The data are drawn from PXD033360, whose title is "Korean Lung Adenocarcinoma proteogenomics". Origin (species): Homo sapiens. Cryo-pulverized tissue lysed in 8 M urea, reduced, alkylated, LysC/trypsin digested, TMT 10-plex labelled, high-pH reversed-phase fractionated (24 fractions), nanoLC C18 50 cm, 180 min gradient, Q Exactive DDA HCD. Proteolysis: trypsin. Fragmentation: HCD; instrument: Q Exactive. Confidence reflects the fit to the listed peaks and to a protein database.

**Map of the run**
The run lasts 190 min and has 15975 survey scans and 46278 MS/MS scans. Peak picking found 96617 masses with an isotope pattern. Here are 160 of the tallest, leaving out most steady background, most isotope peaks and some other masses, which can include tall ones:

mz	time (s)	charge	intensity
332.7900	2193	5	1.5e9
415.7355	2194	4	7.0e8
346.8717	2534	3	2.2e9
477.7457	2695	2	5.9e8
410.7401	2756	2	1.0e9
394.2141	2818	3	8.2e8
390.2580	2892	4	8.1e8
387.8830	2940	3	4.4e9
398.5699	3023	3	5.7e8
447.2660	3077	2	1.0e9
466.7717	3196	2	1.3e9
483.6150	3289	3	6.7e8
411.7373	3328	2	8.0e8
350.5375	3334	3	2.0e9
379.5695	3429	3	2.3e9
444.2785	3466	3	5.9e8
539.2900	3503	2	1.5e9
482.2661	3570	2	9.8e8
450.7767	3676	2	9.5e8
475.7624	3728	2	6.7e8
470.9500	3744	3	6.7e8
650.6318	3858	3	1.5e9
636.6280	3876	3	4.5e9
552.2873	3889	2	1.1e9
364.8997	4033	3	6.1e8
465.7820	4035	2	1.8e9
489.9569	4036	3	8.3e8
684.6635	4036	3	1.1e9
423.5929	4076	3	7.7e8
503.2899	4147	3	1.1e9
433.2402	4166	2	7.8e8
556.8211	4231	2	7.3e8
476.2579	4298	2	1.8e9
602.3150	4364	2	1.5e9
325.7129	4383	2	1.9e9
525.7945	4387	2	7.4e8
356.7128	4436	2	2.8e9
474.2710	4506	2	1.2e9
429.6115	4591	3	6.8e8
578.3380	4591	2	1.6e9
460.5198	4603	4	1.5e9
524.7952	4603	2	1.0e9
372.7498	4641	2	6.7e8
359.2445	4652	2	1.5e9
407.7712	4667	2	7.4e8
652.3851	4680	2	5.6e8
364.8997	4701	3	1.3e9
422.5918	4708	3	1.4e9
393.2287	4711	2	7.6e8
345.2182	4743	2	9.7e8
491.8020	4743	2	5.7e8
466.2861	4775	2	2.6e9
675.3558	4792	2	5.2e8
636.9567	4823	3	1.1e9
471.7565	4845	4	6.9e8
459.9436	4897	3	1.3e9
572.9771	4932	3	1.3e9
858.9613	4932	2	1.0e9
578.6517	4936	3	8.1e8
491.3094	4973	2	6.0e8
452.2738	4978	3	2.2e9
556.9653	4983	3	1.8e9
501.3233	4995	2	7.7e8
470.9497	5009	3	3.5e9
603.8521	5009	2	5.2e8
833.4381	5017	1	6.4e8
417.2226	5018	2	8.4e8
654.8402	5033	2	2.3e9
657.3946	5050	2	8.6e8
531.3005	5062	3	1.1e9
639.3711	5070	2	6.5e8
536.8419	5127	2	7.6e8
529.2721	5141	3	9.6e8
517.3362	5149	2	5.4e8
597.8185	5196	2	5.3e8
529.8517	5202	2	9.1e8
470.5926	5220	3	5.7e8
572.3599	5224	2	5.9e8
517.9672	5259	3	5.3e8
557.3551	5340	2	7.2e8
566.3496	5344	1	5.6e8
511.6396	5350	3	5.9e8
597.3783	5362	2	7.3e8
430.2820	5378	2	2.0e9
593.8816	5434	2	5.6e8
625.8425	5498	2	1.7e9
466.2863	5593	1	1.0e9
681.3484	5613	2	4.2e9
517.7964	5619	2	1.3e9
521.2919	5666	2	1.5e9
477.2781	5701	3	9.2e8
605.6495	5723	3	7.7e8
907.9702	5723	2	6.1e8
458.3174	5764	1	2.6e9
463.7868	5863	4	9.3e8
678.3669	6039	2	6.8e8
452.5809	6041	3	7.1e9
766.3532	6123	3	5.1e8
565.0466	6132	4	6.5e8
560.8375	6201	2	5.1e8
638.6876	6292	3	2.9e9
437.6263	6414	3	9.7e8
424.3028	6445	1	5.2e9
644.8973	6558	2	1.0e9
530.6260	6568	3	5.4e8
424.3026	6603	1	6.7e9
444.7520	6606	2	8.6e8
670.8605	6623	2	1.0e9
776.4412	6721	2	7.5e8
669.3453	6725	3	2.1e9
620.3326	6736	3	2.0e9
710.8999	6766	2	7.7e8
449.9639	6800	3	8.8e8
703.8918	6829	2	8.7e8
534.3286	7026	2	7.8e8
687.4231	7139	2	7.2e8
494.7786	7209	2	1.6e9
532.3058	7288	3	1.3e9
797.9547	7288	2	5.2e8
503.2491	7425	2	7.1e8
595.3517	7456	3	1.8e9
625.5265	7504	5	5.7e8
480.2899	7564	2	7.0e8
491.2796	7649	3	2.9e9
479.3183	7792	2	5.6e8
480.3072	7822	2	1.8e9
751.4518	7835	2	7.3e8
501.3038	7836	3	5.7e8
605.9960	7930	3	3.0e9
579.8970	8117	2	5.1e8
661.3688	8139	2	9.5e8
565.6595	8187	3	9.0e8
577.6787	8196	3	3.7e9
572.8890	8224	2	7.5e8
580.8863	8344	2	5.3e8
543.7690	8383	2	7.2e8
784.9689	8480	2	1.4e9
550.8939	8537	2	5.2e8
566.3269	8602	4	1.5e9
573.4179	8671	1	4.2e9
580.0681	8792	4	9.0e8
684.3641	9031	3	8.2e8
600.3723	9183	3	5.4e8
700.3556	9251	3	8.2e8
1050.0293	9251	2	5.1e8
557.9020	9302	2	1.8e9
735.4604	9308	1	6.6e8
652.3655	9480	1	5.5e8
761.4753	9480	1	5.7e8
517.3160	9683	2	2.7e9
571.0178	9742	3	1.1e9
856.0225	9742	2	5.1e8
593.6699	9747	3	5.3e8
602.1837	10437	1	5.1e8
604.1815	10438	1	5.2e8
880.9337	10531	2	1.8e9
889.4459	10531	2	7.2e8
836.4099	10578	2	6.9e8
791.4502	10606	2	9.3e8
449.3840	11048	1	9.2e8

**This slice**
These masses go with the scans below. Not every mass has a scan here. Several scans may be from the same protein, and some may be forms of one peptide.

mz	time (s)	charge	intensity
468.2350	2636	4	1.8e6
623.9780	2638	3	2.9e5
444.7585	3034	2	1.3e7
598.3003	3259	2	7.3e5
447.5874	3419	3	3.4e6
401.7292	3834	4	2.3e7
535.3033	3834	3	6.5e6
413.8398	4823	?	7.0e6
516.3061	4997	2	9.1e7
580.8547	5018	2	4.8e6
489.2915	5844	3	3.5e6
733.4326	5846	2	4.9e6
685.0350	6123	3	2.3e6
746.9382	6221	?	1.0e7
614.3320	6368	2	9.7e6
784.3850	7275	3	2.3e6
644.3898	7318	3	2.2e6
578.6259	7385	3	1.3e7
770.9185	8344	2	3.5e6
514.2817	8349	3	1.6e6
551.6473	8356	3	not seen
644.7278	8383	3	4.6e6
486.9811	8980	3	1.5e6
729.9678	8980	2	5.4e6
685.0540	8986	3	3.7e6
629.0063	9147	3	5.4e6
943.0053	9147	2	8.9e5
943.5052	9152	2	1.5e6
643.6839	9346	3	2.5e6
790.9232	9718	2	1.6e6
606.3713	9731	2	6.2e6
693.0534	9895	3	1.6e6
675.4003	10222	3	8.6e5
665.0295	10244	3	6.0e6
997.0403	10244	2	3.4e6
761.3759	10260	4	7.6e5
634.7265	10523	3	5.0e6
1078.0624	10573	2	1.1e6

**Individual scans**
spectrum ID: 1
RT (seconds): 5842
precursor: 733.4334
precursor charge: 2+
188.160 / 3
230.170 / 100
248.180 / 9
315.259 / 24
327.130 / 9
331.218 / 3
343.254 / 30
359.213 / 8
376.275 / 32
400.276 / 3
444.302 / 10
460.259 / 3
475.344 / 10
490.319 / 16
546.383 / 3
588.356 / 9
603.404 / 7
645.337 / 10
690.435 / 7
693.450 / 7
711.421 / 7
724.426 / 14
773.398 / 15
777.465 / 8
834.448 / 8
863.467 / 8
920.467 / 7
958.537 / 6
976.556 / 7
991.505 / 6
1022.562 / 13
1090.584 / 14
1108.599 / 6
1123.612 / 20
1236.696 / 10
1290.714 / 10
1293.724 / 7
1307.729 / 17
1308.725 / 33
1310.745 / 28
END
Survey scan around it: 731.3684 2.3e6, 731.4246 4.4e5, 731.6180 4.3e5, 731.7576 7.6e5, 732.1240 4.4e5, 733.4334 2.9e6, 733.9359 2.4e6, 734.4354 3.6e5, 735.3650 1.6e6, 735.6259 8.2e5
Leading candidate: [+229.1629]-LTGSTSSLNK[+229.1629] [99%]
Assigned peaks: 376.275 y1 +K[+229.1629], 490.319 y2 +N, 603.404 y3 +L, 690.435 y4 +S, 777.465 y5 +S, 1022.562 y8 +GST, 1123.612 y9 +T, 343.254 b1 +[+229.1629]-L, 444.302 b2 +T, 588.356 b4 +GS, 863.467 b7 +TSS, 976.556 b8 +L, 1090.584 b9 +N, 958.537 b8-H2O, 315.259 a1, 724.426 precursor-H2O²⁺, 230.170 intact tag

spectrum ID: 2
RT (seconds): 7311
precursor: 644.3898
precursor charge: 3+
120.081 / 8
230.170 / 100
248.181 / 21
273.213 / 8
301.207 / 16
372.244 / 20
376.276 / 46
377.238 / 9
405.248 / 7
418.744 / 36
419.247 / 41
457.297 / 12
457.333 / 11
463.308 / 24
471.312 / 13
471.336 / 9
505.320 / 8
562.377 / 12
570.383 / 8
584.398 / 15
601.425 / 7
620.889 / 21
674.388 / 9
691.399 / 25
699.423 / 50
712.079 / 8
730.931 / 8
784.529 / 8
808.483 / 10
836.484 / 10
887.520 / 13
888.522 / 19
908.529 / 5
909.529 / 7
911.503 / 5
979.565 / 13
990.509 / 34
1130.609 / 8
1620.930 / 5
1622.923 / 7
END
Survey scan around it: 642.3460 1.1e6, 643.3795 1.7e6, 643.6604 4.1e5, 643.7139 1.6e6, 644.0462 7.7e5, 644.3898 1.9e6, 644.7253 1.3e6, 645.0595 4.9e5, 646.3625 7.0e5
Leading candidate: [+229.1629]-AAVLK[+229.1629]PSDWEK[+229.1629] [99%]
Assigned peaks: 376.276 y1 +K[+229.1629], 505.320 y2 +E, 691.399 y3 +W, 990.509 y6 +PSD, 674.388 y7²⁺ +K[+229.1629], 730.931 y8²⁺ +L, 301.207 b1 +[+229.1629]-A, 372.244 b2 +A, 471.312 b3 +V, 584.398 b4 +L, 471.336 b5²⁺ +K[+229.1629], 620.889 b8²⁺ +PSD, 273.213 a1, 230.170 intact tag

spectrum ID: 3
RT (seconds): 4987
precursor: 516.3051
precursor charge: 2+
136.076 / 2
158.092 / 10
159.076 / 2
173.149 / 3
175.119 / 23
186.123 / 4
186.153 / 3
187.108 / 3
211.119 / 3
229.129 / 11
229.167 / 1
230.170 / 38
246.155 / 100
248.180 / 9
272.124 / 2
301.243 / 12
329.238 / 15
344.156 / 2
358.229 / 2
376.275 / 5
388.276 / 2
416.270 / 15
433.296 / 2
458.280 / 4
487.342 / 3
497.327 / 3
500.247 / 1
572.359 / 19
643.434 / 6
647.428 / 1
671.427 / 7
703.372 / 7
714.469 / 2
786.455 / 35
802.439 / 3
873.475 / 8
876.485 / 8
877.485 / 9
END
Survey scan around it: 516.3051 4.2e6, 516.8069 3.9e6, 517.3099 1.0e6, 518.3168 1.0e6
Leading candidate: [+229.1629]-VSVGVDAR [99%]
Assigned peaks: 175.119 y1 +R, 246.155 y2 +A, 703.372 y7, 329.238 b1 +[+229.1629]-V, 416.270 b2 +S, 572.359 b4 +VG, 671.427 b5 +V, 786.455 b6 +D, 158.092 y1-NH3, 229.129 y2-NH3, 344.156 y3-NH3, 500.247 y5-NH3, 497.327 b3-H2O, 301.243 a1, 388.276 a2, 487.342 a3, 643.434 a5, 187.108 internal SV, 272.124 internal GVD, 230.170 intact tag

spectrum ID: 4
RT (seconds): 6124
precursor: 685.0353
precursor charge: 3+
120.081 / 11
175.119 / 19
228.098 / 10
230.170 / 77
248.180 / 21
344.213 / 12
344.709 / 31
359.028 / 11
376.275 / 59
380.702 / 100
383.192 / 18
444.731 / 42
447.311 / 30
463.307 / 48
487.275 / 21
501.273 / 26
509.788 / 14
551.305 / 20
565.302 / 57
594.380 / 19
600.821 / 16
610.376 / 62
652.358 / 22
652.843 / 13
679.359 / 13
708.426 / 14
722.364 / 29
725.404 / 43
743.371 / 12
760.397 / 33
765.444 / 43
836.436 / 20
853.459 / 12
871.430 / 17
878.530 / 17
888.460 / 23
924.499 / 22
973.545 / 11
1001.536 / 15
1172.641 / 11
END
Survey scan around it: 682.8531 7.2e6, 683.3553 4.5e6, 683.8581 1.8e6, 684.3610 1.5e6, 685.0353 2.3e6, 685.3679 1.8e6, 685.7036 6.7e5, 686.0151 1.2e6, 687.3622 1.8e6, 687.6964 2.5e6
Leading candidate: [+229.1629]-RMQDQLQAQDFSK[+229.1629] [99%]
Assigned peaks: 376.275 y1 +K[+229.1629], 463.307 y2 +S, 610.376 y3 +F, 725.404 y4 +D, 853.459 y5 +Q, 924.499 y6 +A, 760.397 b4, 380.702 b4²⁺, 888.460 b5 +Q, 444.731 b5²⁺, 1001.536 b6 +L, 501.273 b6²⁺, 565.302 b7²⁺ +Q, 600.821 b8²⁺ +A, 722.364 b10²⁺ +QD, 836.436 y5-NH3, 743.371 b4-NH3, 871.430 b5-NH3, 973.545 a6, 679.359 precursor-NH3³⁺, 120.081 immonium F, 230.170 intact tag

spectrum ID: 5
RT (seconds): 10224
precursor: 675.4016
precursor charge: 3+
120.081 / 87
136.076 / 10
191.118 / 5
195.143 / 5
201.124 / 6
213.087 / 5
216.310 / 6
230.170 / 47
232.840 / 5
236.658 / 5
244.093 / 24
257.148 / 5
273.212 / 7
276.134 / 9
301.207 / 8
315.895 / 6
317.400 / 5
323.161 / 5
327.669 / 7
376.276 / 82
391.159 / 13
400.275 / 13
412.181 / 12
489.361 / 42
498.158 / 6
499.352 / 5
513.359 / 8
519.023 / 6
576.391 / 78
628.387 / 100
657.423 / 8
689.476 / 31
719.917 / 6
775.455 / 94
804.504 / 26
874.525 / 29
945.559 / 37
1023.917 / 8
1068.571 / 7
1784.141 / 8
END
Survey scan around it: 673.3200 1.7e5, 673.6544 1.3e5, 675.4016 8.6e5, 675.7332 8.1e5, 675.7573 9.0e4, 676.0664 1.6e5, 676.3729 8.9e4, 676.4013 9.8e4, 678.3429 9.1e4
Leading candidate: [+229.1629]-AVIDFVAFQDISIK[+229.1629] [99%]
Assigned peaks: 376.276 y1 +K[+229.1629], 489.361 y2 +I, 576.391 y3 +S, 689.476 y4 +I, 804.504 y5 +D, 301.207 b1 +[+229.1629]-A, 400.275 b2 +V, 513.359 b3 +I, 628.387 b4 +D, 775.455 b5 +F, 874.525 b6 +V, 945.559 b7 +A, 273.212 a1, 201.124 internal IS, 244.093 internal QD, 276.134 internal FQ, 391.159 internal FQD, 120.081 immonium F, 230.170 intact tag

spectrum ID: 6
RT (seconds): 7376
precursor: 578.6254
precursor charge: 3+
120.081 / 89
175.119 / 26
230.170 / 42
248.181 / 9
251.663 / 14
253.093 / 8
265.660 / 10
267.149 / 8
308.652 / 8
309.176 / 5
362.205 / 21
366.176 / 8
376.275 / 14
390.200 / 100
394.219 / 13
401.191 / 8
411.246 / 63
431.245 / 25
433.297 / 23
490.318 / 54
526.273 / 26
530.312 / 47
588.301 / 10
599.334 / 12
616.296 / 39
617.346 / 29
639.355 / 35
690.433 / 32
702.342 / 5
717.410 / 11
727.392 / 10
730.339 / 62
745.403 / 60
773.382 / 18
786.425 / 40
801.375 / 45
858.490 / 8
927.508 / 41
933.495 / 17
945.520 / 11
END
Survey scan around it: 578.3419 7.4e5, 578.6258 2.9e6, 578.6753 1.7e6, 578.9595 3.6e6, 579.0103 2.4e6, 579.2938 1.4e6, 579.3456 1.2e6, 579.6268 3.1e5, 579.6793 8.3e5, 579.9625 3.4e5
Leading candidate: [+229.1629]-C[+57.0215]PENAFFLDHVR [99%]
Assigned peaks: 175.119 y1 +R, 411.246 y3 +HV, 526.273 y4 +D, 639.355 y5 +L, 786.425 y6 +F, 933.495 y7 +F, 390.200 b1 +[+229.1629]-C[+57.0215], 616.296 b3 +PE, 730.339 b4 +N, 801.375 b5 +A, 394.219 y3-NH3, 362.205 a1, 588.301 a3, 702.342 a4, 773.382 a5, 253.093 internal DH, 366.176 internal LDH, 120.081 immonium F, 230.170 intact tag
Likely interfering peptide: [+229.1629]-NSVSQISVLSGGK[+229.1629], charge 3, m/z 578.67; its peaks: 376.275 y1, 431.245 b2, 433.297 y2, 490.318 y3, 530.312 b3, 617.346 b4, 690.433 y5, 745.403 b5, 858.490 b6, 945.520 b7

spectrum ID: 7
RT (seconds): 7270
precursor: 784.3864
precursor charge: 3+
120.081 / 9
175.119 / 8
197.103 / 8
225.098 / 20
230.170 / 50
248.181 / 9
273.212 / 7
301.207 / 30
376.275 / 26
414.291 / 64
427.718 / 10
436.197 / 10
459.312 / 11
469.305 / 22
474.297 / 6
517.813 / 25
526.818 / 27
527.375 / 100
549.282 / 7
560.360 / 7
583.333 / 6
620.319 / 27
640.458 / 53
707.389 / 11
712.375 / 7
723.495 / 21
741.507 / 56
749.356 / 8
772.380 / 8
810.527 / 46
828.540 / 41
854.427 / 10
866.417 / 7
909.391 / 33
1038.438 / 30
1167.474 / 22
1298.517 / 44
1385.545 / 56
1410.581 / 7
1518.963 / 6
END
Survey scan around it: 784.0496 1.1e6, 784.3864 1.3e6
Leading candidate: [+229.1629]-AIIITSHSMEEC[+57.0215]EALC[+57.0215]TR selected as M+1 [99%]
Assigned peaks: 175.119 y1 +R, 436.197 y3 +C[+57.0215]T, 549.282 y4 +L, 620.319 y5 +A, 749.356 y6 +E, 909.391 y7 +C[+57.0215], 1038.438 y8 +E, 1167.474 y9 +E, 1298.517 y10 +M, 1385.545 y11 +S, 301.207 b1 +[+229.1629]-A, 414.291 b2 +I, 527.375 b3 +I, 640.458 b4 +I, 741.507 b5 +T, 828.540 b6 +S, 526.818 b8²⁺ +HS, 723.495 b5-H2O, 810.527 b6-H2O, 474.297 b7-H2O²⁺, 517.813 b8-H2O²⁺, 583.333 b9-H2O²⁺, 712.375 b11-H2O²⁺, 273.212 a1, 197.103 internal SH-CO, 225.098 internal SH, 230.170 intact tag

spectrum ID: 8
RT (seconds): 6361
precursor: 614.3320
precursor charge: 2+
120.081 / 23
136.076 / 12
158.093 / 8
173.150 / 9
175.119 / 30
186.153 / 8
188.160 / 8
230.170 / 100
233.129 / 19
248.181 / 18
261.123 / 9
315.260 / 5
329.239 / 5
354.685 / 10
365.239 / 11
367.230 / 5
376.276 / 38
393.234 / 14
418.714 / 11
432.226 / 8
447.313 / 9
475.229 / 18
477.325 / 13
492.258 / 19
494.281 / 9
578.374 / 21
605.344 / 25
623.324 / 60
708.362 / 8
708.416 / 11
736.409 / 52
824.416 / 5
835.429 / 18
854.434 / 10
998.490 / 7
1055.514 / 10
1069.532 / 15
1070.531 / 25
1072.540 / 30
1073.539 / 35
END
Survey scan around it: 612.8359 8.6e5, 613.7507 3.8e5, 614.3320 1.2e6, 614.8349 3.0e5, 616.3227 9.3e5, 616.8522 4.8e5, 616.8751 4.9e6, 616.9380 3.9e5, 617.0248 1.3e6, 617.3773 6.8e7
Leading candidate: [+229.1629]-YTELPYGR [98%]
Assigned peaks: 175.119 y1 +R, 492.258 y4 +PYG, 605.344 y5 +L, 835.429 y7 +TE, 393.234 b1 +[+229.1629]-Y, 494.281 b2 +T, 623.324 b3 +E, 736.409 b4 +L, 158.093 y1-NH3, 475.229 y4-NH3, 365.239 a1, 708.416 a4, 136.076 immonium Y, 230.170 intact tag

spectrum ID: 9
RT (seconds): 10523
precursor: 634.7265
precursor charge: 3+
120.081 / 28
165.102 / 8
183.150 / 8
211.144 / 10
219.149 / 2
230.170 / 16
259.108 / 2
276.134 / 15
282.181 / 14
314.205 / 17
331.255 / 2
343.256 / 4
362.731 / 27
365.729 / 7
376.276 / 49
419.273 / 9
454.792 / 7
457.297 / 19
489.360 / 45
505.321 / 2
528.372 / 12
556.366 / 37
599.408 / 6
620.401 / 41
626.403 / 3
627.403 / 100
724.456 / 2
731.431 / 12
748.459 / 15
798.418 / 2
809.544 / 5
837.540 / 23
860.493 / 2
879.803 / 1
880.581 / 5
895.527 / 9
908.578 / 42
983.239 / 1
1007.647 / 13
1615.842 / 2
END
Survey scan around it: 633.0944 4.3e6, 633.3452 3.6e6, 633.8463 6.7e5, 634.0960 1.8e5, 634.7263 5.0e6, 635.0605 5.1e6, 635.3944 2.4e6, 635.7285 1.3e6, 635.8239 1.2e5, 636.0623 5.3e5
Leading candidate: [+229.1629]-LNVAPLAVFQMLK[+229.1629] [99%]
Assigned peaks: 376.276 y1 +K[+229.1629], 489.360 y2 +L, 620.401 y3 +M, 748.459 y4 +Q, 895.527 y5 +F, 343.256 b1 +[+229.1629]-L, 457.297 b2 +N, 556.366 b3 +V, 627.403 b4 +A, 724.456 b5 +P, 837.540 b6 +L, 908.578 b7 +A, 1007.647 b8 +V, 731.431 y4-NH3, 528.372 a3, 599.408 a4, 809.544 a6, 880.581 a7, 183.150 internal PL-CO, 211.144 internal PL, 276.134 internal FQ, 282.181 internal APL, 120.081 immonium F, 230.170 intact tag

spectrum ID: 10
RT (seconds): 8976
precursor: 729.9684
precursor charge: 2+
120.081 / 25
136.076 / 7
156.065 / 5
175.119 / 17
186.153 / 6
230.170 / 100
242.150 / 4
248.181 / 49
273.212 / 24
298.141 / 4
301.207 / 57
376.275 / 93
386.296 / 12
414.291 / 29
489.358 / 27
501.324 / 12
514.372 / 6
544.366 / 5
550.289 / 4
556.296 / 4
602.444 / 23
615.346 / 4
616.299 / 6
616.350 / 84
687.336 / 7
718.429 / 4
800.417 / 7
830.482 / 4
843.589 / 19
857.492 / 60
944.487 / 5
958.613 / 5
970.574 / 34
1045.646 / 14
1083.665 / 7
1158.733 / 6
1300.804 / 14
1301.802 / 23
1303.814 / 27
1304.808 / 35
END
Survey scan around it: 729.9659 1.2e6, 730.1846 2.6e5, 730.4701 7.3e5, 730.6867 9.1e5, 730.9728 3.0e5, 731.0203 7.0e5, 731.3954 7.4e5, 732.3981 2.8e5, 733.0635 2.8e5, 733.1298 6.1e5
Leading candidate: [+229.1629]-ALSDLQLIK[+229.1629] [99%]
Assigned peaks: 376.275 y1 +K[+229.1629], 489.358 y2 +I, 602.444 y3 +L, 843.589 y5 +LQ, 958.613 y6 +D, 1045.646 y7 +S, 1158.733 y8 +L, 301.207 b1 +[+229.1629]-A, 414.291 b2 +L, 501.324 b3 +S, 616.350 b4 +D, 857.492 b6 +LQ, 970.574 b7 +L, 1083.665 b8 +I, 273.212 a1, 386.296 a2, 242.150 internal LQ, 230.170 intact tag

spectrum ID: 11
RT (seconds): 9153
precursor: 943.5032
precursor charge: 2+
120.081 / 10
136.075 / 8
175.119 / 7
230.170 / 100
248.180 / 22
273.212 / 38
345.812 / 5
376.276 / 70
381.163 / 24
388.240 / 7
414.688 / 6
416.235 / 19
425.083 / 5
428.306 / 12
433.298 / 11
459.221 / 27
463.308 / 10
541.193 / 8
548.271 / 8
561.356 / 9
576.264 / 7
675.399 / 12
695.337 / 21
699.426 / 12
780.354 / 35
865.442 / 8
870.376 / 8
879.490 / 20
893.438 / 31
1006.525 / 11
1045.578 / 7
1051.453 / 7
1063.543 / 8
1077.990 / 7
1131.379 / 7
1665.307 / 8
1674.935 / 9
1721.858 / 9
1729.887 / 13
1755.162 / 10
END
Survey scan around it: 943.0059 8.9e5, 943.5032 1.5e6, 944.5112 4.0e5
Leading candidate: [+229.1629]-GEC[+57.0215]FGLLGFNGAGK[+229.1629] selected as M+1 [99%]
Assigned peaks: 376.276 y1 +K[+229.1629], 433.298 y2 +G, 561.356 y4 +GA, 675.399 y5 +N, 879.490 y7 +GF, 416.235 b2 +[+229.1629]-GE, 576.264 b3 +C[+57.0215], 780.354 b5 +FG, 893.438 b6 +L, 1006.525 b7 +L, 1063.543 b8 +G, 388.240 a2, 548.271 a3, 865.442 a6, 120.081 immonium F, 230.170 intact tag

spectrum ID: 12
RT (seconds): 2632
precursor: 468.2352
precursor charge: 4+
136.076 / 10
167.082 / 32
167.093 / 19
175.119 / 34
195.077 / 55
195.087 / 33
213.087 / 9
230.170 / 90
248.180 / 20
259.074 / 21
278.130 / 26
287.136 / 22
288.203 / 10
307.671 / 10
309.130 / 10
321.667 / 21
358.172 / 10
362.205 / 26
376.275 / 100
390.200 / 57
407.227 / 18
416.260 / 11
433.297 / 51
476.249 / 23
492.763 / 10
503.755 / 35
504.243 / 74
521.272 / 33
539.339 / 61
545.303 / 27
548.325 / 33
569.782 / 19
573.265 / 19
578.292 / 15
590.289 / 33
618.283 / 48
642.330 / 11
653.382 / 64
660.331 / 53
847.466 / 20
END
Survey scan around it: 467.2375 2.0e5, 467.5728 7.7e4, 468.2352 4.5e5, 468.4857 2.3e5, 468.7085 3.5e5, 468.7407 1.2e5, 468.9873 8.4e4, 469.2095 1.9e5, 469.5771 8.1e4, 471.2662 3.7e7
Leading candidate: [+229.1629]-C[+57.0215]NNPNGHGHNYK[+229.1629] [99%]
Assigned peaks: 376.275 y1 +K[+229.1629], 539.339 y2 +Y, 653.382 y3 +N, 847.466 y5 +GH, 492.763 y6²⁺ +H, 521.272 y7²⁺ +G, 578.292 y8²⁺ +N, 390.200 b1 +[+229.1629]-C[+57.0215], 504.243 b2 +N, 618.283 b3 +N, 569.782 y8-NH3²⁺, 362.205 a1, 476.249 a2, 590.289 a3, 167.093 internal GH-CO, 195.087 internal GH, 309.130 internal NGH, 136.076 immonium Y, 230.170 intact tag

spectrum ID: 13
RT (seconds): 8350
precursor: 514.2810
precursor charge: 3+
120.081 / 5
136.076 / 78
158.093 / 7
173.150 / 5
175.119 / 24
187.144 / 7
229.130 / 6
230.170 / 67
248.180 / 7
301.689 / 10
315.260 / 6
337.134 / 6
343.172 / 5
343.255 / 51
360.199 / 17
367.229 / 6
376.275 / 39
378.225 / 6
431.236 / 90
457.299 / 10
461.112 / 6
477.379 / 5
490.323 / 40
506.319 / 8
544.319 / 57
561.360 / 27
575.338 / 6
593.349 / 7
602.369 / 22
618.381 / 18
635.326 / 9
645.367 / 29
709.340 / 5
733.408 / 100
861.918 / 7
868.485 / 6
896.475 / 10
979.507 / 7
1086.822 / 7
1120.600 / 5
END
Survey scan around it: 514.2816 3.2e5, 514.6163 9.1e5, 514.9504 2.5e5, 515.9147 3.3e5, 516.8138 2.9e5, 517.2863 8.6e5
Leading candidate: [+229.1629]-LFAGDYTIANAR [99%]
Assigned peaks: 175.119 y1 +R, 360.199 y3 +NA, 431.236 y4 +A, 544.319 y5 +I, 645.367 y6 +T, 343.255 b1 +[+229.1629]-L, 490.323 b2 +F, 561.360 b3 +A, 618.381 b4 +G, 733.408 b5 +D, 896.475 b6 +Y, 158.093 y1-NH3, 229.130 y2-NH3, 343.172 y3-NH3, 979.507 b7-H2O, 315.260 a1, 120.081 immonium F, 136.076 immonium Y, 230.170 intact tag

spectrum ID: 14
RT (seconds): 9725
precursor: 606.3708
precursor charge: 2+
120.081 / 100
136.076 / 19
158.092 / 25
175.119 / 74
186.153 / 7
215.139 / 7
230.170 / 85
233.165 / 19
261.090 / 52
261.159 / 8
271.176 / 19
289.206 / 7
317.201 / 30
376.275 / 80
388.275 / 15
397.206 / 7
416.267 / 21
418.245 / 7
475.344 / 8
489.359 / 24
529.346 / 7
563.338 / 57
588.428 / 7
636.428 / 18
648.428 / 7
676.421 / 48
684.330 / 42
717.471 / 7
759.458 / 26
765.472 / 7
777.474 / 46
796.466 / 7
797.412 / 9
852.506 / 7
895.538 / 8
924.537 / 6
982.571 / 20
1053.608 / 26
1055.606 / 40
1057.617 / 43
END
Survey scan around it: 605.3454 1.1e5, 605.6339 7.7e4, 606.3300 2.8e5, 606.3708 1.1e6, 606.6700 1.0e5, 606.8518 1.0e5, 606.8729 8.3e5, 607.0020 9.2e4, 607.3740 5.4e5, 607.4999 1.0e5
Leading candidate: [+229.1629]-SVFLTFLR [99%]
Assigned peaks: 175.119 y1 +R, 796.466 y6, 895.538 y7 +V, 317.201 b1 +[+229.1629]-S, 416.267 b2 +V, 563.338 b3 +F, 676.421 b4 +L, 777.474 b5 +T, 924.537 b6 +F, 158.092 y1-NH3, 271.176 y2-NH3, 418.245 y3-NH3, 759.458 b5-H2O, 289.206 a1, 388.275 a2, 648.428 a4, 215.139 internal LT, 233.165 internal FL-CO, 261.159 internal FL, 120.081 immonium F, 230.170 intact tag

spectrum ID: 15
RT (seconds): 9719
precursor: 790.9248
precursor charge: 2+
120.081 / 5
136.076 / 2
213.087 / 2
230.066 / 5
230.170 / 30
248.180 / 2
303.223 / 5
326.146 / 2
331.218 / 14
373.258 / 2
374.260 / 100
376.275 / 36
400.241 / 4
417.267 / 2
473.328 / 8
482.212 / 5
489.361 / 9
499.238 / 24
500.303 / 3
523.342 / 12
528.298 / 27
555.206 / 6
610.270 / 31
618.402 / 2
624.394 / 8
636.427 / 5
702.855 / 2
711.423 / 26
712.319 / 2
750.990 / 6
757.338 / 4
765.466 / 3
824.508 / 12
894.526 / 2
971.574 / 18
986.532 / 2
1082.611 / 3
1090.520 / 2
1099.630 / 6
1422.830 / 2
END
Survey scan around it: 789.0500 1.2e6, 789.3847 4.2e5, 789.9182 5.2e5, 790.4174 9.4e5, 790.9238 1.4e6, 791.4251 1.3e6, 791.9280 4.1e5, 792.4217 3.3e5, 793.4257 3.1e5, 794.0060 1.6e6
Leading candidate: [+229.1629]-TC[+47.9847]QFLSTFK[+229.1629] [90%]
Assigned peaks: 376.275 y1 +K[+229.1629], 523.342 y2 +F, 624.394 y3 +T, 711.423 y4 +S, 824.508 y5 +L, 971.574 y6 +F, 1099.630 y7 +Q, 331.218 b1 +[+229.1629]-T, 482.212 b2 +C[+47.9847], 610.270 b3 +Q, 757.338 b4 +F, 1082.611 y7-NH3, 303.223 a1, 120.081 immonium F, 230.170 intact tag

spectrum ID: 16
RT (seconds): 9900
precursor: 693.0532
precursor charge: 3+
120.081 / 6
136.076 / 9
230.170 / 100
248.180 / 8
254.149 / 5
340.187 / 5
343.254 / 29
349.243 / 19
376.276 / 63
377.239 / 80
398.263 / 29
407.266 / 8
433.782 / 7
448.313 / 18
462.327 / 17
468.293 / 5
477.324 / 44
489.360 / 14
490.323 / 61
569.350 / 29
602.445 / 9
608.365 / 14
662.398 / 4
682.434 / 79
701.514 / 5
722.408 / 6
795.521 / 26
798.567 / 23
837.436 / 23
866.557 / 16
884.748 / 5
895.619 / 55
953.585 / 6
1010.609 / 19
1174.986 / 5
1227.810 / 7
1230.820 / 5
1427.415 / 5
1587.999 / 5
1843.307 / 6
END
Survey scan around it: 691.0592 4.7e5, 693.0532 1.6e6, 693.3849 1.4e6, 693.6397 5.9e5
Leading candidate: [+229.1629]-IPELLASGMVDNMTK[+229.1629] [99%]
Assigned peaks: 376.276 y1 +K[+229.1629], 477.324 y2 +T, 608.365 y3 +M, 722.408 y4 +N, 837.436 y5 +D, 343.254 b1 +[+229.1629]-I, 569.350 b3 +PE, 682.434 b4 +L, 795.521 b5 +L, 866.557 b6 +A, 953.585 b7 +S, 1010.609 b8 +G, 340.187 internal PEL, 230.170 intact tag

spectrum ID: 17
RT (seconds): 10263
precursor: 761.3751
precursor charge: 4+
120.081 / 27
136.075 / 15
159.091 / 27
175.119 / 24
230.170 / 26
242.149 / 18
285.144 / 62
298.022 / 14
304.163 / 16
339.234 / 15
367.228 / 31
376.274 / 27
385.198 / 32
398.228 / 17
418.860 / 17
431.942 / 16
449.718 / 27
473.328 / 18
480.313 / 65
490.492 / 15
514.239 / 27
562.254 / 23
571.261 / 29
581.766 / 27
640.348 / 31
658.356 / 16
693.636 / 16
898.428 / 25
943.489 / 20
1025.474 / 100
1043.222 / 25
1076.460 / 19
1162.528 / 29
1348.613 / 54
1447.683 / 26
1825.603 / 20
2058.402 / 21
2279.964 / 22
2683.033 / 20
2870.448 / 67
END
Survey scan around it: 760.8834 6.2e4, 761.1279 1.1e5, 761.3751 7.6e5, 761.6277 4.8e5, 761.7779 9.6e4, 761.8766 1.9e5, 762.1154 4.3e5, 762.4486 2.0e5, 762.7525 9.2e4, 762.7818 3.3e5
Leading candidate: [+229.1629]-HLC[+57.0215]EEENLLQVVWHSMQDEFIR selected as M+1 [98%]
Assigned peaks: 175.119 y1 +R, 1025.474 y8, 1162.528 y9 +H, 581.766 y9²⁺, 1348.613 y10 +W, 1447.683 y11 +V, 367.228 b1 +[+229.1629]-H, 480.313 b2 +L, 640.348 b3 +C[+57.0215], 385.198 b4²⁺ +E, 898.428 b5 +E, 449.718 b5²⁺, 514.239 b6²⁺ +E, 571.261 b7²⁺ +N, 562.254 b7-H2O²⁺, 339.234 a1, 242.149 internal LQ, 120.081 immonium F, 159.091 immonium W, 230.170 intact tag

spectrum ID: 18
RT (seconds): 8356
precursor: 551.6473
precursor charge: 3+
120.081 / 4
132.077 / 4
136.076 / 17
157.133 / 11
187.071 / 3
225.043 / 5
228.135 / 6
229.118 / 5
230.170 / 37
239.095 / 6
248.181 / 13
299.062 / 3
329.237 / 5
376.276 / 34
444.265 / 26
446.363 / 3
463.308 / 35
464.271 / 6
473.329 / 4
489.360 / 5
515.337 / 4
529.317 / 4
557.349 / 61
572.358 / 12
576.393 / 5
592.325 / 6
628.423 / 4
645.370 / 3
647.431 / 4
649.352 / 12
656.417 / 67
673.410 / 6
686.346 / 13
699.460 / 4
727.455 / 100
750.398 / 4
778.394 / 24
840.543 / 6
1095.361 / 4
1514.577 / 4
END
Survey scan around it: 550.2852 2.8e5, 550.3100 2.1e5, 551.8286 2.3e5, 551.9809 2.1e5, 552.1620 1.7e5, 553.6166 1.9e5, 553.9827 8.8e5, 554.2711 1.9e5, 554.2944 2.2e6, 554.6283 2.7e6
Leading candidate: [+229.1629]-SFQGEIDALSK[+229.1629] [99%]
Assigned peaks: 376.276 y1 +K[+229.1629], 463.308 y2 +S, 576.393 y3 +L, 647.431 y4 +A, 464.271 b2 +[+229.1629]-SF, 592.325 b3 +Q, 649.352 b4 +G, 778.394 b5 +E, 750.398 a5, 120.081 immonium F, 230.170 intact tag

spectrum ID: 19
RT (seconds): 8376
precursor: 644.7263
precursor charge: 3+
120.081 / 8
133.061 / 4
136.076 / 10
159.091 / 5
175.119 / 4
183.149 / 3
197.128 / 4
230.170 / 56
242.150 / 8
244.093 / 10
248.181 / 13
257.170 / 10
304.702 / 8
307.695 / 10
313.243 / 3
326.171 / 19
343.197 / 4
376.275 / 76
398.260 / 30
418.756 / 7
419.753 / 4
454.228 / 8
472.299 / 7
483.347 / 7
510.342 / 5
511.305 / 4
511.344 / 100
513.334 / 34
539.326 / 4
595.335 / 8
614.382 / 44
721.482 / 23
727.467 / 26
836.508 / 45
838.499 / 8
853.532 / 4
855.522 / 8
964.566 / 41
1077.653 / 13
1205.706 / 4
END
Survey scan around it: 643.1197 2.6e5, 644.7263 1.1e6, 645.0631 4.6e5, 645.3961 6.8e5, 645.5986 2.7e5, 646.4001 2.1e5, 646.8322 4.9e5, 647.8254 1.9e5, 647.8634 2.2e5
Leading candidate: [+229.1629]-PALPLDQLQITHK[+229.1629] [99%]
Assigned peaks: 376.275 y1 +K[+229.1629], 513.334 y2 +H, 257.170 y2²⁺, 614.382 y3 +T, 307.695 y3²⁺, 727.467 y4 +I, 855.522 y5 +Q, 398.260 b2 +[+229.1629]-PA, 511.344 b3 +L, 721.482 b5 +PL, 836.508 b6 +D, 964.566 b7 +Q, 1077.653 b8 +L, 1205.706 b9 +Q, 838.499 y5-NH3, 419.753 y5-NH3²⁺, 483.347 a3, 242.150 internal QL, 244.093 internal DQ, 326.171 internal PLD, 343.197 internal QIT, 454.228 internal PLDQ, 230.170 intact tag

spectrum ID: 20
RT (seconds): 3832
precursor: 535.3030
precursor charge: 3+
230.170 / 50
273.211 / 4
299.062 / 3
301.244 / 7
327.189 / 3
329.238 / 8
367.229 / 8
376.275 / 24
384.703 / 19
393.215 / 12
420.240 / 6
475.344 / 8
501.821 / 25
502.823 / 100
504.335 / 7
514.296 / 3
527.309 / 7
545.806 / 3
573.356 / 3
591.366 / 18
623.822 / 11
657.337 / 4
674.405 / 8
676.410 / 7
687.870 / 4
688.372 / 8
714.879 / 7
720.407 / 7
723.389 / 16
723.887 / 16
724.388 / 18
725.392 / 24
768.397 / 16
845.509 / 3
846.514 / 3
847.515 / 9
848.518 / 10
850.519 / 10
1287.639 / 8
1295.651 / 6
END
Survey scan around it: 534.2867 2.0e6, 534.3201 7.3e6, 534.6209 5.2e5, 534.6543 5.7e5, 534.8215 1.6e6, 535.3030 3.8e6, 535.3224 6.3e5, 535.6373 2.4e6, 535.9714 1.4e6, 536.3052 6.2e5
Leading candidate: [+229.1629]-HFRDVESQK[+229.1629] [99%]
Assigned peaks: 376.275 y1 +K[+229.1629], 504.335 y2 +Q, 591.366 y3 +S, 720.407 y4 +E, 545.806 y7²⁺ +RDV, 367.229 b1 +[+229.1629]-H, 514.296 b2 +F, 393.215 b4²⁺ +RD, 573.356 y3-H2O, 327.189 b3-NH3²⁺, 768.397 b4-NH3, 384.703 b4-NH3²⁺, 230.170 intact tag

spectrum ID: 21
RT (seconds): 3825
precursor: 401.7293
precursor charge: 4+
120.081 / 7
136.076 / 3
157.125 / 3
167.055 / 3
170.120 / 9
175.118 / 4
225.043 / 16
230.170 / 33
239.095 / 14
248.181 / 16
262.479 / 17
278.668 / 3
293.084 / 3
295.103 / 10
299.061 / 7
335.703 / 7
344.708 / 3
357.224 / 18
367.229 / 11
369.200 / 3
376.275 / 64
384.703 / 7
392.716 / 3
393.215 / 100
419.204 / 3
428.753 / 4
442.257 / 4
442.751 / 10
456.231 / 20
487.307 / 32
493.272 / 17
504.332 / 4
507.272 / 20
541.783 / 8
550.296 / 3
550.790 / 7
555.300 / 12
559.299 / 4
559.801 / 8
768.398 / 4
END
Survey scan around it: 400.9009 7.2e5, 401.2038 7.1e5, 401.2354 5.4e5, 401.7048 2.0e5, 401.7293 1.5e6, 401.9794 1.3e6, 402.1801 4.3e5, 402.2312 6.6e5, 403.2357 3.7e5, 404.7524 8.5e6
The same neutral mass as scan 20, in a different charge state and at about the same time. Shared peaks include scan 20's b1, b4²⁺, y1 and y2.
Leading candidate: [+229.1629]-HFRDVESQK[+229.1629] [99%]
Assigned peaks: 376.275 y1 +K[+229.1629], 504.332 y2 +Q, 367.229 b1 +[+229.1629]-H, 335.703 b3²⁺ +FR, 393.215 b4²⁺ +D, 262.479 b4³⁺, 442.751 b5²⁺ +V, 507.272 b6²⁺ +E, 550.790 b7²⁺ +S, 487.307 y2-NH3, 768.398 b4-NH3, 384.703 b4-NH3²⁺, 541.783 b7-H2O²⁺, 419.204 internal FRD, 120.081 immonium F, 230.170 intact tag

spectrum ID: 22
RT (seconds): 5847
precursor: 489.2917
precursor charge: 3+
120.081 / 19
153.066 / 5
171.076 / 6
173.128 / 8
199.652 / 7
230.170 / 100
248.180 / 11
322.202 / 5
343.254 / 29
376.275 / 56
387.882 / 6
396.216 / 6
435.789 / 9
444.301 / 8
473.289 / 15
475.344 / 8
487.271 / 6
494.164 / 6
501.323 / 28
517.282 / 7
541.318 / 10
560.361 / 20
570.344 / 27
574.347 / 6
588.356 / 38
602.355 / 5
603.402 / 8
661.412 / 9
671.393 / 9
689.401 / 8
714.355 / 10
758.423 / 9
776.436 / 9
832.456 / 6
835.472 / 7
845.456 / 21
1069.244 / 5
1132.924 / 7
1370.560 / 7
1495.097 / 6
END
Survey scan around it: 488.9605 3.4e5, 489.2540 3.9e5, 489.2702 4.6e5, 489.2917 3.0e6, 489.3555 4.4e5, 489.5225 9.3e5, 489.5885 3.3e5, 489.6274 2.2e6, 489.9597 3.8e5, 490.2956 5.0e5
Same neutral mass as scan 1, in a different charge state and at about the same time. Recurring here: scan 1's b1, b2, b4, y1 and y3.
Leading candidate: [+229.1629]-LTGSTSSLNK[+229.1629] [99%]
Assigned peaks: 376.275 y1 +K[+229.1629], 603.402 y3 +LN, 343.254 b1 +[+229.1629]-L, 444.301 b2 +T, 501.323 b3 +G, 588.356 b4 +S, 689.401 b5 +T, 776.436 b6 +S, 473.289 y2-NH3, 570.344 b4-H2O, 671.393 b5-H2O, 758.423 b6-H2O, 845.456 b7-H2O, 560.361 a4, 661.412 a5, 230.170 intact tag

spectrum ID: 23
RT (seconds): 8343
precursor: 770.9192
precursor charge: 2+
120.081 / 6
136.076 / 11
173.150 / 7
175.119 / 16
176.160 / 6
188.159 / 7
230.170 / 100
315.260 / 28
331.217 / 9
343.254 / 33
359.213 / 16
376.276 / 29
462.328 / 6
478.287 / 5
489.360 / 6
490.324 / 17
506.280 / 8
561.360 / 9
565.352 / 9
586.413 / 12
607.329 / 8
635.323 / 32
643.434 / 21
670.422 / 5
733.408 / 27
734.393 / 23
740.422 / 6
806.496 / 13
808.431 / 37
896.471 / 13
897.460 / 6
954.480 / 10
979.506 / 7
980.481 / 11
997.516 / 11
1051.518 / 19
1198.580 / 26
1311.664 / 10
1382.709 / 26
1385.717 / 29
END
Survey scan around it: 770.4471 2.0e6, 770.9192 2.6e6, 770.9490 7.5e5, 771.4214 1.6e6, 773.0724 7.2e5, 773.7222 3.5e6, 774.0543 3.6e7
Same neutral mass as scan 13, in a different charge state and at about the same time. The peaks in common include scan 13's b1, b2, b3, b5, b6 and y1.
Leading candidate: [+229.1629]-LFAGDYTIANAR [99%]
Assigned peaks: 175.119 y1 +R, 808.431 y7, 980.481 y9 +GD, 1051.518 y10 +A, 1198.580 y11 +F, 343.254 b1 +[+229.1629]-L, 490.324 b2 +F, 561.360 b3 +A, 733.408 b5 +GD, 896.471 b6 +Y, 997.516 b7 +T, 979.506 b7-H2O, 315.260 a1, 462.328 a2, 120.081 immonium F, 136.076 immonium Y, 230.170 intact tag

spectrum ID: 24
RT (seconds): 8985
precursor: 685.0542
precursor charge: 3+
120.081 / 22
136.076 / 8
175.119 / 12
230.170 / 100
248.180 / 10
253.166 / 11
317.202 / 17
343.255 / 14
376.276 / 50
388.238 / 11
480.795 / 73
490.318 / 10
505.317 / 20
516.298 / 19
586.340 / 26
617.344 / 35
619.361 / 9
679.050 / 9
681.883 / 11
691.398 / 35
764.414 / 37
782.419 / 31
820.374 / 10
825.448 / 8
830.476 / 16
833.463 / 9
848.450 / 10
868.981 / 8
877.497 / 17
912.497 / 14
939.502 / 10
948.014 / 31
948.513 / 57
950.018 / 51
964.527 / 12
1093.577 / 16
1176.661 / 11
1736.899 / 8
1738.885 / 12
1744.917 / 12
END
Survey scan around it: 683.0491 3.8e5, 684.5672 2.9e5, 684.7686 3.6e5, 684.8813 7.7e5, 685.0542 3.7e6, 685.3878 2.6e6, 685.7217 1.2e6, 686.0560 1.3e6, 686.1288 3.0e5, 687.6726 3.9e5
Leading candidate: [+229.1629]-SAQTFLSEIRWEK[+229.1629] [99%]
Assigned peaks: 376.276 y1 +K[+229.1629], 505.317 y2 +E, 253.166 y2²⁺, 691.398 y3 +W, 480.795 y5²⁺ +IR, 1176.661 y7 +SE, 833.463 y11²⁺, 868.981 y12²⁺ +A, 317.202 b1 +[+229.1629]-S, 388.238 b2 +A, 516.298 b3 +Q, 617.344 b4 +T, 764.414 b5 +F, 877.497 b6 +L, 964.527 b7 +S, 1093.577 b8 +E, 681.883 b10²⁺ +IR, 830.476 y4-NH3, 679.050 precursor-H2O³⁺, 120.081 immonium F, 230.170 intact tag

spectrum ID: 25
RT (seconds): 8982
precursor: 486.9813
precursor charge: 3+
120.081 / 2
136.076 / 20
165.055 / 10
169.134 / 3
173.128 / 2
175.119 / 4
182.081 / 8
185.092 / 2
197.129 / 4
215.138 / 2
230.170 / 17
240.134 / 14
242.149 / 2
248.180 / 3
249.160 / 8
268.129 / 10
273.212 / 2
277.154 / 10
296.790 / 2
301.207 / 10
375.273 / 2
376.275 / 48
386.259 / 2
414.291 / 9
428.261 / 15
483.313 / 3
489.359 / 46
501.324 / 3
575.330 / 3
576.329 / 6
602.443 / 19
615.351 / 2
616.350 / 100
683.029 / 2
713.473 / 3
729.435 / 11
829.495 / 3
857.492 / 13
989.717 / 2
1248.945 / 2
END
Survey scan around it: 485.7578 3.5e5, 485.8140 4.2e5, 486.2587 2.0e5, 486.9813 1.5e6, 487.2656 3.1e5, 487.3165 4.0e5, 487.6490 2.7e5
Same neutral mass as scan 10, in a different charge state and at about the same time. The peaks in common include scan 10's b1, b2, b3, b4, b6, y1, y2 and y3.
Leading candidate: [+229.1629]-ALSDLQLIK[+229.1629] [99%]
Assigned peaks: 376.275 y1 +K[+229.1629], 489.359 y2 +I, 602.443 y3 +L, 301.207 b1 +[+229.1629]-A, 414.291 b2 +L, 501.324 b3 +S, 616.350 b4 +D, 729.435 b5 +L, 857.492 b6 +Q, 713.473 y4-NH3, 483.313 b3-H2O, 273.212 a1, 829.495 a6, 242.149 internal LQ, 230.170 intact tag

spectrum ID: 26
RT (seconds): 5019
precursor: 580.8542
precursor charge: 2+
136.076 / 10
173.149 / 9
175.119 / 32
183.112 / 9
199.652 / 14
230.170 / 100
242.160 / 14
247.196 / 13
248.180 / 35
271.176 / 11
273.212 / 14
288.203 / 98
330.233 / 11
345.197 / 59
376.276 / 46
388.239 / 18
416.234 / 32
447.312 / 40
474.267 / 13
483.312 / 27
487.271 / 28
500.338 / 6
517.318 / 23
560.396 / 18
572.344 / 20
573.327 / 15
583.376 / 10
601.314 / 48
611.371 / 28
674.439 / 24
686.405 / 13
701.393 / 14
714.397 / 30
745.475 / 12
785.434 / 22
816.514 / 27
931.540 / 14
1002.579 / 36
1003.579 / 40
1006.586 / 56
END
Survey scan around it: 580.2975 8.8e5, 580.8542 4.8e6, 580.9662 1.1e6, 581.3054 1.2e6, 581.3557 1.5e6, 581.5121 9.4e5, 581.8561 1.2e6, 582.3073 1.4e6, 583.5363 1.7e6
Leading candidate: [+229.1629]-DAANLAK[+229.1629] [99%]
Assigned peaks: 376.276 y1 +K[+229.1629], 447.312 y2 +A, 560.396 y3 +L, 674.439 y4 +N, 745.475 y5 +A, 816.514 y6 +A, 345.197 b1 +[+229.1629]-D, 416.234 b2 +A, 487.271 b3 +A, 601.314 b4 +N, 714.397 b5 +L, 785.434 b6 +A, 388.239 a2, 686.405 a5, 572.344 precursor-NH3²⁺, 230.170 intact tag

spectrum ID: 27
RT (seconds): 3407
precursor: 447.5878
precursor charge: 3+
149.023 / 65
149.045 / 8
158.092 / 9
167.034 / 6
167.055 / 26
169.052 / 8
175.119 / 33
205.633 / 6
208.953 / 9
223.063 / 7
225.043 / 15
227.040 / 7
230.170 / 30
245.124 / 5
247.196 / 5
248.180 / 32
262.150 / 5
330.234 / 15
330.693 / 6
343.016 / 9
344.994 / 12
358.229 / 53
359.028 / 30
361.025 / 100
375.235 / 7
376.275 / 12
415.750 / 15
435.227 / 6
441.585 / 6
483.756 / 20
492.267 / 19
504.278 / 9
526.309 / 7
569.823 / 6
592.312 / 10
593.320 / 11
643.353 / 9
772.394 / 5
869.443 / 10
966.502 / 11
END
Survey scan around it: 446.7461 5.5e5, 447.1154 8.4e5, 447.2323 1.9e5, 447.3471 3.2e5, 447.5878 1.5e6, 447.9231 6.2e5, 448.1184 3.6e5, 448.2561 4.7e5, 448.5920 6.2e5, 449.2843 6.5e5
Leading candidate: [+229.1629]-QPPERELSR [99%]
Assigned peaks: 175.119 y1 +R, 262.150 y2 +S, 375.235 y3 +L, 504.278 y4 +E, 330.693 y5²⁺ +R, 492.267 y8²⁺ +PPE, 358.229 b1 +[+229.1629]-Q, 158.092 y1-NH3, 245.124 y2-NH3, 643.353 y5-NH3, 772.394 y6-NH3, 869.443 y7-NH3, 435.227 y7-NH3²⁺, 330.234 a1, 441.585 precursor-H2O³⁺, 230.170 intact tag

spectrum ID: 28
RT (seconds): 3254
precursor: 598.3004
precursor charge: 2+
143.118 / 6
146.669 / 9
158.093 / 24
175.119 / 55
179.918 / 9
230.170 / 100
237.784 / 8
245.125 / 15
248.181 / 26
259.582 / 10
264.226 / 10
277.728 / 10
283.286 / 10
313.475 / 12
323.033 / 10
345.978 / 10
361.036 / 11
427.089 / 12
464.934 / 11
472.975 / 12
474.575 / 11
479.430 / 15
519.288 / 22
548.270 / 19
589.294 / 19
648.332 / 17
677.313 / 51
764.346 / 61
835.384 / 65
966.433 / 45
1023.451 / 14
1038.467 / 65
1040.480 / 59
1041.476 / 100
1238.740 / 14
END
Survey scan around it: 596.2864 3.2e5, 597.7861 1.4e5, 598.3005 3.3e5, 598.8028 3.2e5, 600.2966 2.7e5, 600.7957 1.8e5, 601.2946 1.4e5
Leading candidate: [+229.1629]-SC[+57.0215]AESAVSR [98%]
Assigned peaks: 175.119 y1 +R, 519.288 y5, 648.332 y6 +E, 548.270 b3 +[+229.1629]-SC[+57.0215]A, 677.313 b4 +E, 764.346 b5 +S, 835.384 b6 +A, 158.093 y1-NH3, 245.125 y2-NH3, 589.294 precursor-H2O²⁺, 230.170 intact tag

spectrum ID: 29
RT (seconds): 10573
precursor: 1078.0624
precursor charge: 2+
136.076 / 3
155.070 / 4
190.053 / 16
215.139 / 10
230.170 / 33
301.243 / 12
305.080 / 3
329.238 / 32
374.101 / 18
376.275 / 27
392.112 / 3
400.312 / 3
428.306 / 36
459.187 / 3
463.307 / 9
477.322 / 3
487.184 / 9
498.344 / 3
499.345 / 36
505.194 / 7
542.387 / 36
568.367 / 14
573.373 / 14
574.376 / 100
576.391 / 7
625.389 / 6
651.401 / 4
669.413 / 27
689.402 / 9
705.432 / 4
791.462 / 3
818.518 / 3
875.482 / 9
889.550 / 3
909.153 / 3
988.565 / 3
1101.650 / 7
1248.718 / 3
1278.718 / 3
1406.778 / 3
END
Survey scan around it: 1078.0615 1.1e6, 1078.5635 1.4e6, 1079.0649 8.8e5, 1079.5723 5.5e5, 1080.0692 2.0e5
Leading candidate: [+42.0106]-M[+15.9949]DSLATSINQFALELSK[+229.1629] [99%]
Assigned peaks: 376.275 y1 +K[+229.1629], 463.307 y2 +S, 576.391 y3 +L, 705.432 y4 +E, 818.518 y5 +L, 889.550 y6 +A, 1278.718 y9 +NQF, 190.053 b1 +[+42.0106]-M[+15.9949], 305.080 b2 +D, 392.112 b3 +S, 505.194 b4 +L, 374.101 b3-H2O, 487.184 b4-H2O, 230.170 intact tag

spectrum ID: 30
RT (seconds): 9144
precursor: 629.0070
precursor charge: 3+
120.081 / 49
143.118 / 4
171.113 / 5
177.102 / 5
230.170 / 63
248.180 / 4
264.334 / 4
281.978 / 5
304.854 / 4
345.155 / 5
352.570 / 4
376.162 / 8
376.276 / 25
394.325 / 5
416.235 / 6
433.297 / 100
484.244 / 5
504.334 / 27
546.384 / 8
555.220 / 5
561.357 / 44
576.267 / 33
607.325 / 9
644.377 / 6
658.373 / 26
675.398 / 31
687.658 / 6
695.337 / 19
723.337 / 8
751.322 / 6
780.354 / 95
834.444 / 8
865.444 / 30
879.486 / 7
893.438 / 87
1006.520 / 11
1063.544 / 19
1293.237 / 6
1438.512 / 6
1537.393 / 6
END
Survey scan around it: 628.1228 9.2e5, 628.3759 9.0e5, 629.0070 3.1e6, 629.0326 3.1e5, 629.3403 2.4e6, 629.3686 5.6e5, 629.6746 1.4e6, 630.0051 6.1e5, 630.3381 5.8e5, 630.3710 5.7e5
Leading candidate: [+229.1629]-GEC[+57.0215]FGLLGFNGAGK[+229.1629] [99%]
Assigned peaks: 376.276 y1 +K[+229.1629], 433.297 y2 +G, 504.334 y3 +A, 561.357 y4 +G, 675.398 y5 +N, 879.486 y7 +GF, 416.235 b2 +[+229.1629]-GE, 576.267 b3 +C[+57.0215], 723.337 b4 +F, 780.354 b5 +G, 893.438 b6 +L, 1006.520 b7 +L, 1063.544 b8 +G, 658.373 y5-NH3, 695.337 a4, 865.444 a6, 143.118 internal GL-CO, 171.113 internal GL, 376.162 internal GFNG, 120.081 immonium F, 230.170 intact tag

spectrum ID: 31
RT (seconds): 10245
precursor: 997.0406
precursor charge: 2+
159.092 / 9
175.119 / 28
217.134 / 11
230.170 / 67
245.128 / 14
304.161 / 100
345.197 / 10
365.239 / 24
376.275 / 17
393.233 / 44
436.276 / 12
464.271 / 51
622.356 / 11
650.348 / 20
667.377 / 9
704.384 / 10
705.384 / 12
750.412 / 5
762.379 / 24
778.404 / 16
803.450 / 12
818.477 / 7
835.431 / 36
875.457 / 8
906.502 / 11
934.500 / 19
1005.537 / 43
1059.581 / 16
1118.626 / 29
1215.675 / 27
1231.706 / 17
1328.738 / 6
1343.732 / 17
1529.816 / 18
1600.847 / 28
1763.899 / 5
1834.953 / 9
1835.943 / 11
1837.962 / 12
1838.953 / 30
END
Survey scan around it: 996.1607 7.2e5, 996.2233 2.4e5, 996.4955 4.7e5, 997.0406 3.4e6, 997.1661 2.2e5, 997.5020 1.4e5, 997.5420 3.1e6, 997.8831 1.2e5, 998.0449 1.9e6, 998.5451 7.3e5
Leading candidate: [+229.1629]-YAWQGVALLPFVDER [99%]
Assigned peaks: 175.119 y1 +R, 304.161 y2 +E, 762.379 y6, 875.457 y7 +L, 1059.581 y9 +AL, 1215.675 y11 +GV, 1343.732 y12 +Q, 1529.816 y13 +W, 1600.847 y14 +A, 393.233 b1 +[+229.1629]-Y, 464.271 b2 +A, 650.348 b3 +W, 778.404 b4 +Q, 835.431 b5 +G, 934.500 b6 +V, 1005.537 b7 +A, 1118.626 b8 +L, 1231.706 b9 +L, 365.239 a1, 436.276 a2, 622.356 a3, 750.412 a4, 906.502 a6, 217.134 internal PF-CO, 245.128 internal PF, 159.092 immonium W, 230.170 intact tag

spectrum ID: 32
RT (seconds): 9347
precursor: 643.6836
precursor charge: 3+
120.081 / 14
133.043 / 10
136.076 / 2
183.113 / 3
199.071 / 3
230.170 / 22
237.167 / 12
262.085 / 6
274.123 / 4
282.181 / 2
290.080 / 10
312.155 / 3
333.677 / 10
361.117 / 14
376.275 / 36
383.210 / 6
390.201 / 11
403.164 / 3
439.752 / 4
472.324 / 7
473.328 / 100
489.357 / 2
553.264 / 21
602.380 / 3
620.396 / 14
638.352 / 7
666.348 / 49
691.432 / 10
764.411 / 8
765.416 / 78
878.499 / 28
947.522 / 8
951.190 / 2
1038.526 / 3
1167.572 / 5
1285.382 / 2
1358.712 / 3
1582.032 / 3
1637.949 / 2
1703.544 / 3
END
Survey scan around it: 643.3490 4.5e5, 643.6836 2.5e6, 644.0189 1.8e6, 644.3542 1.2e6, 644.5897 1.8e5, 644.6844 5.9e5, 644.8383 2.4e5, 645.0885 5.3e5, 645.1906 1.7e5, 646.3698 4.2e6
Leading candidate: [+229.1629]-C[+57.0215]YLVLC[+57.0215]EAAFPK[+229.1629] [99%]
Assigned peaks: 376.275 y1 +K[+229.1629], 473.328 y2 +P, 237.167 y2²⁺, 620.396 y3 +F, 691.432 y4 +A, 390.201 b1 +[+229.1629]-C[+57.0215], 553.264 b2 +Y, 666.348 b3 +L, 765.416 b4 +V, 878.499 b5 +L, 1038.526 b6 +C[+57.0215], 1167.572 b7 +E, 638.352 a3, 262.085 internal C[+57.0215]E-CO, 274.123 internal LC[+57.0215], 290.080 internal C[+57.0215]E, 361.117 internal C[+57.0215]EA, 403.164 internal LC[+57.0215]E, 120.081 immonium F, 133.043 immonium C(cam), 136.076 immonium Y, 230.170 intact tag

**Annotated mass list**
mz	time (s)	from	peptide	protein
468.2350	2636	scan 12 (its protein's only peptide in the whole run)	[+229.1629]-C[+57.0215]NNPNGHGHNYK[+229.1629]	PTS (rests on one peptide)
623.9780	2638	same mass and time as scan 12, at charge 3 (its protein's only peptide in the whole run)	[+229.1629]-C[+57.0215]NNPNGHGHNYK[+229.1629]	PTS (rests on one peptide)
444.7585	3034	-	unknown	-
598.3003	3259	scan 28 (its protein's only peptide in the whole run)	[+229.1629]-SC[+57.0215]AESAVSR	SMYD4 (rests on one peptide)
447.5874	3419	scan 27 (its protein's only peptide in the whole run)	[+229.1629]-QPPERELSR	MRPS18B (rests on one peptide)
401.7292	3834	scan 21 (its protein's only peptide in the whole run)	[+229.1629]-HFRDVESQK[+229.1629]	LSM12 (rests on one peptide)
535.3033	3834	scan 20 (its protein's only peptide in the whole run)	[+229.1629]-HFRDVESQK[+229.1629]	LSM12 (rests on one peptide)
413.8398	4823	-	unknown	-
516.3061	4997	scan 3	[+229.1629]-VSVGVDAR	CTSS
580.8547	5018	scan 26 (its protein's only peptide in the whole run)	[+229.1629]-DAANLAK[+229.1629]	ASAP2 (rests on one peptide)
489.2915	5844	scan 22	[+229.1629]-LTGSTSSLNK[+229.1629]	EXOC1
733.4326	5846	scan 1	[+229.1629]-LTGSTSSLNK[+229.1629]	EXOC1
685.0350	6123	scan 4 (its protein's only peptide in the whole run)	[+229.1629]-RMQDQLQAQDFSK[+229.1629]	EHD3 (rests on one peptide)
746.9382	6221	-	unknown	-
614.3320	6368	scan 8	[+229.1629]-YTELPYGR	CTSS
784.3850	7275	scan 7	[+229.1629]-AIIITSHSMEEC[+57.0215]EALC[+57.0215]TR selected as M+1	ABCA3
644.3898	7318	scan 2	[+229.1629]-AAVLK[+229.1629]PSDWEK[+229.1629]	XRN2
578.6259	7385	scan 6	[+229.1629]-C[+57.0215]PENAFFLDHVR	MYO1C
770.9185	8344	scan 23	[+229.1629]-LFAGDYTIANAR	RP2
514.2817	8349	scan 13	[+229.1629]-LFAGDYTIANAR	RP2
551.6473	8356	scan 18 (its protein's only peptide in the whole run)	[+229.1629]-SFQGEIDALSK[+229.1629]	CUX1 (rests on one peptide)
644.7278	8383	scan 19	[+229.1629]-PALPLDQLQITHK[+229.1629]	ASCC2
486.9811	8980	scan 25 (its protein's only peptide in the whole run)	[+229.1629]-ALSDLQLIK[+229.1629]	CNNM3 (rests on one peptide)
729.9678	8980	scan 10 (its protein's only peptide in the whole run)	[+229.1629]-ALSDLQLIK[+229.1629]	CNNM3 (rests on one peptide)
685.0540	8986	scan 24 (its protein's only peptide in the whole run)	[+229.1629]-SAQTFLSEIRWEK[+229.1629]	SSBP2 (or a close relative) (rests on one peptide)
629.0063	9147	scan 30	[+229.1629]-GEC[+57.0215]FGLLGFNGAGK[+229.1629]	ABCA3
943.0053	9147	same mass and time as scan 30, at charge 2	[+229.1629]-GEC[+57.0215]FGLLGFNGAGK[+229.1629]	ABCA3
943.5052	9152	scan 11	[+229.1629]-GEC[+57.0215]FGLLGFNGAGK[+229.1629] selected as M+1	ABCA3
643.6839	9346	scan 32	[+229.1629]-C[+57.0215]YLVLC[+57.0215]EAAFPK[+229.1629]	SEC22B
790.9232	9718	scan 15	[+229.1629]-TC[+47.9847]QFLSTFK[+229.1629]	SERPINB9
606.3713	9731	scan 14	[+229.1629]-SVFLTFLR	ASCC2
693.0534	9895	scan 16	[+229.1629]-IPELLASGMVDNMTK[+229.1629]	SERPINB1
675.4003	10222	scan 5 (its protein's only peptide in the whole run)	[+229.1629]-AVIDFVAFQDISIK[+229.1629]	TNFRSF6B (rests on one peptide)
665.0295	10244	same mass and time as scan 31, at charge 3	[+229.1629]-YAWQGVALLPFVDER	XRN2
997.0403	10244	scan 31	[+229.1629]-YAWQGVALLPFVDER	XRN2
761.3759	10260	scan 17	[+229.1629]-HLC[+57.0215]EEENLLQVVWHSMQDEFIR selected as M+1	EXOC1
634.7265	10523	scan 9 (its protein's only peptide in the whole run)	[+229.1629]-LNVAPLAVFQMLK[+229.1629]	MZT2A (or a close relative) (rests on one peptide)
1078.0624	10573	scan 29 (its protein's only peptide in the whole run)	[+42.0106]-M[+15.9949]DSLATSINQFALELSK[+229.1629]	SERPINB10 (rests on one peptide)

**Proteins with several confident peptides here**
- Scans 1, 17 and 22: 2 peptides of Exocyst complex component 1 (EXOC1, Q9NV70). These scans cover residues 467-476 and 835-856 of its 894 residues.
- Scans 2 and 31: 2 peptides of 5'-3' exoribonuclease 2 (XRN2, Q9H0D6). These scans cover residues 642-656 and 778-788 of its 950 residues.
- Scans 3 and 8: 2 peptides of Cathepsin S (CTSS, P25774). These scans cover residues 227-234 and 248-255 of its 331 residues.
- Scans 7, 11 and 30: 2 peptides of Phospholipid-transporting ATPase ABCA3 (ABCA3, Q99758). These scans cover residues 1409-1422 and 1566-1583 of its 1704 residues.
- Scans 14 and 19: 2 peptides of Activating signal cointegrator 1 complex subunit 2 (ASCC2, Q9H1I8). These scans cover residues 2-14 and 122-129 of its 757 residues.